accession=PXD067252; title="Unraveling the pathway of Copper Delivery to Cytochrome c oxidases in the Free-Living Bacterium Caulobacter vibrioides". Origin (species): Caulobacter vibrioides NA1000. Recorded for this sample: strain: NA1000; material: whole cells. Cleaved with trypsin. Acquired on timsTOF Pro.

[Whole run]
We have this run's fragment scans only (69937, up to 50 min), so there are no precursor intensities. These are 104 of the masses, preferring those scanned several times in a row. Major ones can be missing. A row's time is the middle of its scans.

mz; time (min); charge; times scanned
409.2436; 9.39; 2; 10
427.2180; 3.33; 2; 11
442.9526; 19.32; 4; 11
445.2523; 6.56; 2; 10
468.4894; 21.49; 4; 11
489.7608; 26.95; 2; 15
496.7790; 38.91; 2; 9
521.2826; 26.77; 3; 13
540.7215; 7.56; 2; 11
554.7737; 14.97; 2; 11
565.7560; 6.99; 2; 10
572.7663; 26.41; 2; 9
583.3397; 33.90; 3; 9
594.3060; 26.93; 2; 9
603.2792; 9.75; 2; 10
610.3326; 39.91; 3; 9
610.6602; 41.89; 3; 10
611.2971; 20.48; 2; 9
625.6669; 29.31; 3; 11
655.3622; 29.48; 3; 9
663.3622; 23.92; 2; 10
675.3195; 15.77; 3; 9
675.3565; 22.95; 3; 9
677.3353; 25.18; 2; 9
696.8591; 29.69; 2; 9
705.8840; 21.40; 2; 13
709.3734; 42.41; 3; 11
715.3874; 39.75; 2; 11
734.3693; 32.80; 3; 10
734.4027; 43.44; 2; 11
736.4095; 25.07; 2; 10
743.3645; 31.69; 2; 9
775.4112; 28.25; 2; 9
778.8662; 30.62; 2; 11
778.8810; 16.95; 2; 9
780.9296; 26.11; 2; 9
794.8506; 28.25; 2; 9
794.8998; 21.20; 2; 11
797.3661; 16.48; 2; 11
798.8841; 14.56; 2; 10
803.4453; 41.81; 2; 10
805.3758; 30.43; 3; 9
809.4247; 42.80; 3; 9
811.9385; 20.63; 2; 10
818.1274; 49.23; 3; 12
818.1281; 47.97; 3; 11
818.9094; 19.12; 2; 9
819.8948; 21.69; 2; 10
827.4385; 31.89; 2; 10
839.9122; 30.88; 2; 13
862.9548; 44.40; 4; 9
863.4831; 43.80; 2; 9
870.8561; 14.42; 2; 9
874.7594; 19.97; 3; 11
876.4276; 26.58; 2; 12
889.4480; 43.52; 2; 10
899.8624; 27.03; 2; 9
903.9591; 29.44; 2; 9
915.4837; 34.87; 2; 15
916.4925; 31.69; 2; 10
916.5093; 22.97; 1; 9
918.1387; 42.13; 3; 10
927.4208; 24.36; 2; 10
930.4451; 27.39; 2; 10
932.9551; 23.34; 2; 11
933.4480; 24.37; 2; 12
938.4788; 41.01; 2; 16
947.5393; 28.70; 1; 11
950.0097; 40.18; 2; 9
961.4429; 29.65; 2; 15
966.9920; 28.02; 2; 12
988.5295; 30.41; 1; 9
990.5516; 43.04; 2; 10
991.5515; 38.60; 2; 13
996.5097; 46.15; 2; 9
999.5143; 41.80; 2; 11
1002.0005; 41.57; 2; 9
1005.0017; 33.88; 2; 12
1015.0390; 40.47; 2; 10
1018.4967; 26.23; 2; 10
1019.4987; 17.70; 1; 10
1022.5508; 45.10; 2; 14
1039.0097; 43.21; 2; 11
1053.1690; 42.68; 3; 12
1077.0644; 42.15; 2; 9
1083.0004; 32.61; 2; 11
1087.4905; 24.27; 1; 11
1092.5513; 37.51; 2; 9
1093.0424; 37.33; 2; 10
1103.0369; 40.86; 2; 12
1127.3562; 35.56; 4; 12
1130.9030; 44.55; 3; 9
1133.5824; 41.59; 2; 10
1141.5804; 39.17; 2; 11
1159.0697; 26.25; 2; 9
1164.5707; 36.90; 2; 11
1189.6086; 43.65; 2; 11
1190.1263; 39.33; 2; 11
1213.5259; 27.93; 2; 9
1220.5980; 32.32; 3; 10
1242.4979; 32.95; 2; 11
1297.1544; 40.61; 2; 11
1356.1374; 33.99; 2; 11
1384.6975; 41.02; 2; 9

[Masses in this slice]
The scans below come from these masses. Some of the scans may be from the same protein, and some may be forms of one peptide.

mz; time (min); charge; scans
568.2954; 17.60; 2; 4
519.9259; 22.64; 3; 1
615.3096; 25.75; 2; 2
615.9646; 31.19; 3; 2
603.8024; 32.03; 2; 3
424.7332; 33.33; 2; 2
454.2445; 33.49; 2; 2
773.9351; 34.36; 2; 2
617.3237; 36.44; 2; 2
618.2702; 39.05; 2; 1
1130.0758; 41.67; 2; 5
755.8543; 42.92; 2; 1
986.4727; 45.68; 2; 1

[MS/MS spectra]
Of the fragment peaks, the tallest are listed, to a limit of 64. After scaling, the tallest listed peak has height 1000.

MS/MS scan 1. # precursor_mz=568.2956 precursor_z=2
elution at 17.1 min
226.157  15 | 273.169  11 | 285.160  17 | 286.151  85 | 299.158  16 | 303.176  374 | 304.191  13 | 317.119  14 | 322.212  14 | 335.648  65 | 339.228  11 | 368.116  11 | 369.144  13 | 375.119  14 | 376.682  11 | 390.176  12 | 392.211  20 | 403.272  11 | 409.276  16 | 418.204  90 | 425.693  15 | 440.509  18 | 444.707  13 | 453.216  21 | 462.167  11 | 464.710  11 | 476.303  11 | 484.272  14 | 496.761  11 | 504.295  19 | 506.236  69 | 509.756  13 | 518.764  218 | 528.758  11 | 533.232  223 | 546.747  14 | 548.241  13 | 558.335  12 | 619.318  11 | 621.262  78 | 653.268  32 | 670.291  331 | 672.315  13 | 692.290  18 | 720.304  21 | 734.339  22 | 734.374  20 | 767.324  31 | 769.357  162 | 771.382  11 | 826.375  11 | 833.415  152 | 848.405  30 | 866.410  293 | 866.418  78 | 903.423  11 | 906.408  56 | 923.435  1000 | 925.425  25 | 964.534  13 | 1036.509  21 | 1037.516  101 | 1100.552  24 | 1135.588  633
Matched peaks: {"y2": 303.176, "y3": 418.204, "y4": 533.232, "y5": 670.291, "y5^2": 335.648, "y6": 769.357, "y7": 866.410, "y8": 923.435, "y9": 1036.509, "y9^2": 518.764, "b8": 833.415, "y2-NH3": 286.151, "y5-NH3": 653.268, "y7-H2O": 848.405, "y8-NH3": 906.408, "y8-H2O^2": 453.216, "y9-H2O^2": 509.756, "precursor": 1135.588}
Call: VLGPVHDDQR
Match confidence: 0.99

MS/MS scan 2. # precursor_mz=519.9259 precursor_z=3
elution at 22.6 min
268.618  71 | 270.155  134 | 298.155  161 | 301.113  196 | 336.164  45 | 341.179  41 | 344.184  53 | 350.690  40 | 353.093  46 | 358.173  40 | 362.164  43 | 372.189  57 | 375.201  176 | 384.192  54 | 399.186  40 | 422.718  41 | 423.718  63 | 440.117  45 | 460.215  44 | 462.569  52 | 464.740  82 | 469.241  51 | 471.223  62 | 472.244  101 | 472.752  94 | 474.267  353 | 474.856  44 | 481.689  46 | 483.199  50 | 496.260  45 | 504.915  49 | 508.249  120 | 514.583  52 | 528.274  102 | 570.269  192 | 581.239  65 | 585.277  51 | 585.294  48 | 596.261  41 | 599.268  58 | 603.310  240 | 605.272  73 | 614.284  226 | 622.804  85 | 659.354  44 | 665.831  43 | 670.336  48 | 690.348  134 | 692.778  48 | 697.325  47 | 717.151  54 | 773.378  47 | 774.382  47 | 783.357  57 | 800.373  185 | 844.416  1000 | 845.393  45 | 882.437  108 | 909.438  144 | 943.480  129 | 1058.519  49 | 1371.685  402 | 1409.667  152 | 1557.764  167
Matched peaks: {"y3": 375.201, "y4": 474.267, "y5": 603.310, "y6": 690.348, "y7": 773.378, "y8": 844.416, "y8^2": 422.718, "y9": 943.480, "y9^2": 472.244, "y13": 1371.685, "y3-NH3": 358.173, "y5-H2O": 585.294, "y11-NH3^2": 585.277, "b2-NH3": 298.155, "b6-NH3": 697.325, "b7-H2O^2": 384.192, "precursor": 1557.764, "internal GEN": 301.113, "internal VAT(-h2o)S": 341.179, "internal T(-h2o)SEV": 399.186, "y7 iso1": 774.382}
Call: WKGENVAT(-h2o)SEVAER
Match confidence: 0.85

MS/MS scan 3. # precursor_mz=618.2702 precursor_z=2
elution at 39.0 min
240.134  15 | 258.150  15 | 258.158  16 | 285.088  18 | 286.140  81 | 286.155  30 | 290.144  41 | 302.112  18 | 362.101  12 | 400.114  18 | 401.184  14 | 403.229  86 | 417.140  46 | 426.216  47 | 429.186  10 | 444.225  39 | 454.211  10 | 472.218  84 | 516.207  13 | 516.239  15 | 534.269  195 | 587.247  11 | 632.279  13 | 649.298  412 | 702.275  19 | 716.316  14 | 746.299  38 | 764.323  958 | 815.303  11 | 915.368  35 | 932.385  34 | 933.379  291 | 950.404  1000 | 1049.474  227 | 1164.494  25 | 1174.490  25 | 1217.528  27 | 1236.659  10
Matched peaks: {"y2": 290.144, "y3": 403.229, "y4": 534.269, "y5": 649.298, "y6": 764.323, "y7": 950.404, "y8": 1049.474, "y9": 1164.494, "b3": 286.140, "b4": 472.218, "b5": 587.247, "b6": 702.275, "y5-NH3": 632.279, "y7-H2O": 932.385, "y7-NH3": 933.379, "y8-H2O^2": 516.239, "b4-H2O": 454.211, "b7-H2O": 815.303, "a4": 444.225, "internal VW-CO": 258.158, "internal VW": 286.155, "internal WD": 302.112, "internal DDM": 362.101, "internal DVW": 401.184, "internal WDD": 417.140, "internal DVWD": 516.207}
Call: ADVWDDMLDR
Match confidence: 0.99

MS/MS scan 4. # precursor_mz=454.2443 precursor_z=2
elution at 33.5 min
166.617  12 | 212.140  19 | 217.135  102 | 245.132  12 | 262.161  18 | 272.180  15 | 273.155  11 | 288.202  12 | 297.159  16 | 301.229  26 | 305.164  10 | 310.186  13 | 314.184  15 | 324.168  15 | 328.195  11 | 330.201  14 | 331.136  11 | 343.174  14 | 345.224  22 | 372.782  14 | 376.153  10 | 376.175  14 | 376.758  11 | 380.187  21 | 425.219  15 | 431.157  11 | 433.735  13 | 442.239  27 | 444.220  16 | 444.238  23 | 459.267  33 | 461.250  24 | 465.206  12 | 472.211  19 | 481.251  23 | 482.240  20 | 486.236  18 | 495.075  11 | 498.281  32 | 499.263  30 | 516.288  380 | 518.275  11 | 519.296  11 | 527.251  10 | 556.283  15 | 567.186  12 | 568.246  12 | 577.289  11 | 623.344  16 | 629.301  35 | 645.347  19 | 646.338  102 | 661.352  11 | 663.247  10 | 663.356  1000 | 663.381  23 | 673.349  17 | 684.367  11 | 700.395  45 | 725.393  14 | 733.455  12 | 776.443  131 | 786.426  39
Matched peaks: {"y2": 288.202, "y3": 345.224, "y4": 459.267, "y5": 516.288, "y6": 663.356, "y7": 776.443, "b2": 245.132, "y3-NH3": 328.195, "y4-NH3": 442.239, "y5-NH3": 499.263, "a2": 217.135}
Call: MIFGNGLR
Match confidence: 0.99

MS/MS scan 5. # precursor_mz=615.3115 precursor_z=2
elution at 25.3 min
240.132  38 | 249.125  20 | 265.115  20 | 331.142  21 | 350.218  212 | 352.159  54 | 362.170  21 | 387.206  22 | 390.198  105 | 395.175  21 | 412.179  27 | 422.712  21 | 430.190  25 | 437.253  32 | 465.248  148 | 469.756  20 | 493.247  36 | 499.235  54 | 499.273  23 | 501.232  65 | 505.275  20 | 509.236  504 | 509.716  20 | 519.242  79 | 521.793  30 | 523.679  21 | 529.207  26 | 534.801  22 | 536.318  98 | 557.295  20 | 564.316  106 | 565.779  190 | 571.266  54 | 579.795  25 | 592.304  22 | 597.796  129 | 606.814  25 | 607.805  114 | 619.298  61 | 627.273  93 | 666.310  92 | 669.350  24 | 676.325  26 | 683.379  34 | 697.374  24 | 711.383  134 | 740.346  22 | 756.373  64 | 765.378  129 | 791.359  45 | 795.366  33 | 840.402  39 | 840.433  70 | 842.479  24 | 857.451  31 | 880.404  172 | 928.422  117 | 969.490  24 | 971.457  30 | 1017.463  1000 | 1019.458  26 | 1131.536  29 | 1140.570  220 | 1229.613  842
Matched peaks: {"y4": 390.198, "y5": 519.242, "y6": 666.310, "y7": 765.378, "y8": 880.404, "y9": 1017.463, "y9^2": 509.236, "y10^2": 565.779, "b3": 350.218, "b4": 465.248, "b5": 564.316, "b6": 711.383, "b7": 840.433, "b10": 1140.570, "y5-H2O": 501.232, "a4": 437.253, "a5": 536.318, "precursor": 1229.613, "internal HDV": 352.159, "internal DVF": 362.170}
Call: VLHDVFEKGDA
Match confidence: 0.99

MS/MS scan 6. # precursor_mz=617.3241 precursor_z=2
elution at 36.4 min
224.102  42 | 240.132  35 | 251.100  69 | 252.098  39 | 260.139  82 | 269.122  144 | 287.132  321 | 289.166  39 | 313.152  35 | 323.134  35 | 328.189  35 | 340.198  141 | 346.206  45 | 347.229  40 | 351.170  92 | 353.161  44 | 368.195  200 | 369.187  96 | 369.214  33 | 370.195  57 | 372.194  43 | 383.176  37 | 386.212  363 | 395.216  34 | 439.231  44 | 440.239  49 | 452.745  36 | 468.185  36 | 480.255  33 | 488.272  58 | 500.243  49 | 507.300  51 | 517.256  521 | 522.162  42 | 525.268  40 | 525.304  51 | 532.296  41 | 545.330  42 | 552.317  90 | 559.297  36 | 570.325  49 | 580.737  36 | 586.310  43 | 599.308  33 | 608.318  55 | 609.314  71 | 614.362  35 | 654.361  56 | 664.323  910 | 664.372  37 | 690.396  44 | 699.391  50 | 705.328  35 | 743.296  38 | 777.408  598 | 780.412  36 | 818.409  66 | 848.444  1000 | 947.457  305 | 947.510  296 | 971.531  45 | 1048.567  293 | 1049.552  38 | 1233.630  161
Matched peaks: {"y2": 289.166, "y3": 386.212, "y4": 517.256, "y5": 664.323, "y6": 777.408, "y8": 947.510, "y9": 1048.567, "b3": 287.132, "b6": 570.325, "b8": 848.444, "y3-NH3": 369.187, "b3-H2O": 269.122, "b4-H2O": 368.195, "b5-H2O": 439.231, "b6-H2O": 552.317, "b7-H2O": 699.391, "precursor-H2O^2": 608.318}
Call: GQTVALFMPNR
Match confidence: 0.99

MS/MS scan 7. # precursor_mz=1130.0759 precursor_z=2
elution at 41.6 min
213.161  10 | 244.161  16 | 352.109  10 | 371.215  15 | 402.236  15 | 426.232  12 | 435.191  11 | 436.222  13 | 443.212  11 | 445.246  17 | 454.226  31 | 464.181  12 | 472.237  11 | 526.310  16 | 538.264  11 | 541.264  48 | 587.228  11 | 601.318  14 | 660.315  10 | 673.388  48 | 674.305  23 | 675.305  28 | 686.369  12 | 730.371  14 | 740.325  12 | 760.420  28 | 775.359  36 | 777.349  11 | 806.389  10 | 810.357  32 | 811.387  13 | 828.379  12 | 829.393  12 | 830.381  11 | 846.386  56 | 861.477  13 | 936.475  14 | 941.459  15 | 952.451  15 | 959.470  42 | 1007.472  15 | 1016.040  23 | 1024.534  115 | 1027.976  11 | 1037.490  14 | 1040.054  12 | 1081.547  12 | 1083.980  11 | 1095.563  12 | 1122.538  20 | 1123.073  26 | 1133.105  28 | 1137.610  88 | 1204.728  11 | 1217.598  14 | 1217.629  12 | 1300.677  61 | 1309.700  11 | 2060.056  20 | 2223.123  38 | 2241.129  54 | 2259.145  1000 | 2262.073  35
Matched peaks: {"y2": 244.161, "y7": 673.388, "y8": 760.420, "y9": 861.477, "y10": 1024.534, "y11": 1137.610, "y12": 1300.677, "b5": 472.237, "b7": 674.305, "b8": 775.359, "b9": 846.386, "b10": 959.470, "b11": 1122.538, "b5-H2O": 454.226, "b6-H2O": 541.264, "b9-H2O": 828.379, "b10-H2O": 941.459, "b12-H2O": 1217.598, "precursor": 2259.145}
Call: EGLTASDTALYIYTSGTTGLPK
Match confidence: 0.99

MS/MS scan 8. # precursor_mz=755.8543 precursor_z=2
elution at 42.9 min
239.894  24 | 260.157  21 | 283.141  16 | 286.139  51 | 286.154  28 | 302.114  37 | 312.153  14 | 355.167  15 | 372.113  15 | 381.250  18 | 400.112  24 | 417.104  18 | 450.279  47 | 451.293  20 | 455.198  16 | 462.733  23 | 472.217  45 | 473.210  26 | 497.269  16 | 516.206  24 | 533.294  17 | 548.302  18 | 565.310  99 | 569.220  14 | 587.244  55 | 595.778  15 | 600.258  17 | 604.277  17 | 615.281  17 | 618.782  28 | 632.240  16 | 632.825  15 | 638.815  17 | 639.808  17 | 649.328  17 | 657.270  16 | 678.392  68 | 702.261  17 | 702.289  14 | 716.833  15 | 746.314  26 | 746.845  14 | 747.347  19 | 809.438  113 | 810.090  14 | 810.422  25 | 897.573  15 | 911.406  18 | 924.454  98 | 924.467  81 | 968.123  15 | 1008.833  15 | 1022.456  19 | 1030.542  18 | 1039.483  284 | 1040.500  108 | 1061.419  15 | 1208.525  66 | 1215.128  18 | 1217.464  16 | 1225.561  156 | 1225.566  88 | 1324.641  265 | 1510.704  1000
Relative to scan 3, the neutral mass is about 275.17 Da heavier. The peaks in common include that scan's b3, b4, b5 and b6. Moved by the same mass: scan 3's y2 to 565.310 (y4 here), y3 to 678.392 (y5 here), y4 to 809.438 (y6 here), y5 to 924.467 (y7 here), y6 to 1039.483 (y8 here).
Matched peaks: {"y3": 450.279, "y4": 565.310, "y5": 678.392, "y6": 809.438, "y7": 924.467, "y7^2": 462.733, "y8": 1039.483, "y9": 1225.566, "y10": 1324.641, "b3": 286.139, "b4": 472.217, "b5": 587.244, "b6": 702.261, "b9": 1061.419, "y8-NH3": 1022.456, "y9-NH3": 1208.525, "y9-H2O^2": 604.277, "b10-H2O^2": 600.258, "precursor-H2O^2": 746.845, "precursor-NH3^2": 747.347, "precursor": 1510.704, "internal DVWD": 516.206}
Call: ADVWDDMLDRFK
Match confidence: 0.99

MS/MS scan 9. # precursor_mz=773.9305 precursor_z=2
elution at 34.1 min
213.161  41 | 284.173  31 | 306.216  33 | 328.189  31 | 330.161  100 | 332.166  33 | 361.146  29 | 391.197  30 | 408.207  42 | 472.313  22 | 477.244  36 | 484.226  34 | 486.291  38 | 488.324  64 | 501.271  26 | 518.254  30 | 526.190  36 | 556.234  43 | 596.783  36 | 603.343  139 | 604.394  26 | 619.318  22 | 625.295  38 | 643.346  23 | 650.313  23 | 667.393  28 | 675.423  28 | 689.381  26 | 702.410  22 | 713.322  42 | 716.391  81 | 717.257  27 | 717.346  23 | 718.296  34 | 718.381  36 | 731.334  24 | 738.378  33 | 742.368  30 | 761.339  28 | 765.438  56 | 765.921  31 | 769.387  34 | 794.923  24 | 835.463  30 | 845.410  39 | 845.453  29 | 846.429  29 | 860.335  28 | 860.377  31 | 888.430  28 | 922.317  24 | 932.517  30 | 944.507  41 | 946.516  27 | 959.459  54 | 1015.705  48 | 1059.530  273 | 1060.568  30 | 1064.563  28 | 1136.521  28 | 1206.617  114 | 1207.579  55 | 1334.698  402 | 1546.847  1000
Matched peaks: {"y6": 716.391, "y7": 845.453, "y8": 944.507, "y9": 1059.530, "y10": 1206.617, "y11": 1334.698, "b2": 213.161, "b4": 488.324, "b5": 603.343, "b6": 702.410, "b8": 932.517, "precursor": 1546.847, "internal KFD": 391.197}
Call: IVKFDVETETPIR
Match confidence: 0.99

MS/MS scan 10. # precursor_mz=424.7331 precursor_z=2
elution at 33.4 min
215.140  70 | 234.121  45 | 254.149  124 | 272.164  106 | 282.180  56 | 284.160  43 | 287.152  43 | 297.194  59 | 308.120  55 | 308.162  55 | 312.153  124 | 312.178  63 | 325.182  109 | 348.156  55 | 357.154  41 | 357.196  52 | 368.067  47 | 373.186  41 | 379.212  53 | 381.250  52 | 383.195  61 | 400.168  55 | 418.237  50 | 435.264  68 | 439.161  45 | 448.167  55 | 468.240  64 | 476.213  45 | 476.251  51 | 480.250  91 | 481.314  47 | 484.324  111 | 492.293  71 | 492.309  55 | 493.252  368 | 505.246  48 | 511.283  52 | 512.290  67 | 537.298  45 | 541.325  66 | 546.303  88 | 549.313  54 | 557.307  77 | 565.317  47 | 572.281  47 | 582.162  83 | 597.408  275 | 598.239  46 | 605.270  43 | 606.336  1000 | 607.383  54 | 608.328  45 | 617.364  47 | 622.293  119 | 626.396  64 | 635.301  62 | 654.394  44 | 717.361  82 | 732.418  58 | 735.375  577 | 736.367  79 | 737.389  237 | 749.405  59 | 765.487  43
Matched peaks: {"y3": 435.264, "y4": 492.293, "y5": 549.313, "y6": 606.336, "y7": 735.375, "b7": 717.361, "y3-NH3": 418.237, "a2": 215.140, "a3": 272.164}
Call: IEGGGFRL
Match confidence: 0.99

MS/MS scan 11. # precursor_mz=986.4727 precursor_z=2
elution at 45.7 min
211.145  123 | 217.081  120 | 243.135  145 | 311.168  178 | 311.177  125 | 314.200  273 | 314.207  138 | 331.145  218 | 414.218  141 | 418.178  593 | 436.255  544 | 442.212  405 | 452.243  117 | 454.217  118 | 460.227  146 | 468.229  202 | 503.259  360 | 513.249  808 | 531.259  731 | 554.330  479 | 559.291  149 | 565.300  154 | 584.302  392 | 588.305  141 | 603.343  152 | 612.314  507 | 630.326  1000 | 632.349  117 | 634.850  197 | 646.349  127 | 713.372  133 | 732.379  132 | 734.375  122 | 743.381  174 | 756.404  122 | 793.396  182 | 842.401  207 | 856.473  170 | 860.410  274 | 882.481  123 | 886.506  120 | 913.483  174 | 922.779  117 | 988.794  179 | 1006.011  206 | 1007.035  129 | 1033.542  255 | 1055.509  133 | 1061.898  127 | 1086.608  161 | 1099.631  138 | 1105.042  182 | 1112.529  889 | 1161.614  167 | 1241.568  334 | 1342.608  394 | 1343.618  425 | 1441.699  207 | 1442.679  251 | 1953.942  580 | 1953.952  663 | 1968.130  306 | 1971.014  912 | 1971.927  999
Matched peaks: {"y4": 436.255, "y5": 565.300, "y7": 793.396, "y9": 1055.509, "y10": 1112.529, "y11": 1241.568, "y12": 1342.608, "y13": 1441.699, "b4": 331.145, "b5": 418.178, "b6": 531.259, "b7": 630.326, "b9": 860.410, "b6-H2O": 513.249, "b7-H2O": 612.314, "b8-H2O": 713.372, "b9-H2O": 842.401, "precursor": 1971.927, "internal LVT": 314.207, "y12 iso1": 1343.618}
Call: AGMASLVTEGDFDLEAFAK
Match confidence: 0.99

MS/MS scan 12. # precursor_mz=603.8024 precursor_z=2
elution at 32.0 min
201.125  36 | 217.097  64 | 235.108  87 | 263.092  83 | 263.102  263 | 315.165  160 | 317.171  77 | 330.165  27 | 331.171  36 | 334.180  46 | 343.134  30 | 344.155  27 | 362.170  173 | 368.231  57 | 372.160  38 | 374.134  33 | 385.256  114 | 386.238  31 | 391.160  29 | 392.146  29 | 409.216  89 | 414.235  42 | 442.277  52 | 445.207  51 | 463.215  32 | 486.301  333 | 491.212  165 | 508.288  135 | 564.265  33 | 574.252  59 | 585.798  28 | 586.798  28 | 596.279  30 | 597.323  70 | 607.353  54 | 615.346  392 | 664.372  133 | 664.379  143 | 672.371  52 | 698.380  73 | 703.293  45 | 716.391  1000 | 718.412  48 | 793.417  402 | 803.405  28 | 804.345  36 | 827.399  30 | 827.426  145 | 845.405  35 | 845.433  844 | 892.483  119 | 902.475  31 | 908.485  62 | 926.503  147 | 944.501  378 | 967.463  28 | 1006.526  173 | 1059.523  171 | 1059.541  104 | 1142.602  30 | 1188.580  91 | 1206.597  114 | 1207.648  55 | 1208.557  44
Against scan 9, the neutral mass is about 340.26 Da lighter. Recurring here: scan 9's y6, y7, y8 and y9.
Matched peaks: {"y3": 385.256, "y4": 486.301, "y5": 615.346, "y6": 716.391, "y7": 845.433, "y8": 944.501, "y9": 1059.523, "b2": 263.102, "b3": 362.170, "b4": 491.212, "y3-NH3": 368.231, "y6-H2O": 698.380, "y7-H2O": 827.426, "b5-H2O": 574.252, "b6-H2O": 703.293, "b7-H2O": 804.345, "a2": 235.108, "a4": 463.215, "precursor": 1206.597, "internal VET": 330.165}
Call: FDVETETPIR
Match confidence: 0.99
Apparently also in the isolation window: TVNVEGVVAYR, charge 2, m/z 603.83; its peaks: b3 315.165, y3 409.216, b4 414.235, y4 508.288, y5 607.353, y6 664.379, y7 793.417, y8 892.483, y9 1006.526

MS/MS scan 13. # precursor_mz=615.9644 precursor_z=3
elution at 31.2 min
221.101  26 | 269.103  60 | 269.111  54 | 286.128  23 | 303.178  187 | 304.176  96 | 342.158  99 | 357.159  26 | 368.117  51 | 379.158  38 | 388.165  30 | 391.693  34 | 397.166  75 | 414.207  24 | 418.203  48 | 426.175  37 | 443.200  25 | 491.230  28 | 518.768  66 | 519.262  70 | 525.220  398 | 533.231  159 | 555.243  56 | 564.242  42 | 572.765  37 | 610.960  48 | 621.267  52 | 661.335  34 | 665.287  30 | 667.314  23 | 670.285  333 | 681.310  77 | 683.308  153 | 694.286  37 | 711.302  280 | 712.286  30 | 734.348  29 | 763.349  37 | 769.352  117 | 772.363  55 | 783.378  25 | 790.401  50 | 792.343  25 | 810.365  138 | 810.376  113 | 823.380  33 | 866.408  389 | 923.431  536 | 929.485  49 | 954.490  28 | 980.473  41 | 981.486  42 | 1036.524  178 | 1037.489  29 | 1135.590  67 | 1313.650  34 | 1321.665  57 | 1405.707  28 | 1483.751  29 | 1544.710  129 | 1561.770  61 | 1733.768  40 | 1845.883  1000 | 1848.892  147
Against scan 1, this peptide measures about 710.29 Da heavier. Recurring here: that scan's y3, y4, y5, y6, y7, y8, y9 and y9^2.
Matched peaks: {"y2": 303.178, "y3": 418.203, "y4": 533.231, "y5": 670.285, "y6": 769.352, "y7": 866.408, "y8": 923.431, "y9": 1036.524, "y9^2": 518.768, "y10": 1135.590, "y11": 1321.665, "y11^2": 661.335, "b2": 269.111, "b3": 397.166, "b4": 525.220, "b5": 711.302, "b6": 810.376, "b8": 980.473, "b11": 1313.650, "b13^2": 772.363, "b3-H2O": 379.158, "b5-NH3": 694.286, "b13-H2O^2": 763.349, "a5": 683.308, "precursor": 1845.883, "internal HDD": 368.117, "internal MQQ": 388.165, "internal QQW": 443.200, "internal PVHDD": 564.242}
Call: HMQQWVLGPVHDDQR
Match confidence: 0.99

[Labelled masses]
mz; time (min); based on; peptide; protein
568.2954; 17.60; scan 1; VLGPVHDDQR; Very-long-chain acyl-CoA synthetase (A0A0H3CAI6)
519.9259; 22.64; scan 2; WKGENVAT(-h2o)SEVAER; Very-long-chain acyl-CoA synthetase (A0A0H3CAI6)
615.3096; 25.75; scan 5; VLHDVFEKGDA; Very-long-chain acyl-CoA synthetase (A0A0H3CAI6)
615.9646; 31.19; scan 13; HMQQWVLGPVHDDQR; Very-long-chain acyl-CoA synthetase (A0A0H3CAI6)
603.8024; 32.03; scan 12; FDVETETPIR; Very-long-chain acyl-CoA synthetase (A0A0H3CAI6)
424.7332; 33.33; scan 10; IEGGGFRL; Very-long-chain acyl-CoA synthetase (A0A0H3CAI6)
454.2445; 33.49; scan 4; MIFGNGLR; Very-long-chain acyl-CoA synthetase (A0A0H3CAI6)
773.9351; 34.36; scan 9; IVKFDVETETPIR; Very-long-chain acyl-CoA synthetase (A0A0H3CAI6)
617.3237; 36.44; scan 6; GQTVALFMPNR; Very-long-chain acyl-CoA synthetase (A0A0H3CAI6)
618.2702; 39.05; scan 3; ADVWDDMLDR; Very-long-chain acyl-CoA synthetase (A0A0H3CAI6)
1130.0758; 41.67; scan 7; EGLTASDTALYIYTSGTTGLPK; Very-long-chain acyl-CoA synthetase (A0A0H3CAI6)
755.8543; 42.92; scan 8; ADVWDDMLDRFK; Very-long-chain acyl-CoA synthetase (A0A0H3CAI6)
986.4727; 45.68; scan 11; AGMASLVTEGDFDLEAFAK; Very-long-chain acyl-CoA synthetase (A0A0H3CAI6)

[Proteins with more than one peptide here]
- Scans 1, 2, 3, 4, 5, 6, 7, 8, 9, 10, 11, 12 and 13: 13 peptides of Very-long-chain acyl-CoA synthetase (CCNA_02384, A0A0H3CAI6). These scans cover residues 83-93, 154-168, 189-210, 313-332, 374-386, 428-438, 466-479, 503-521 and 589-596 of its 596 residues.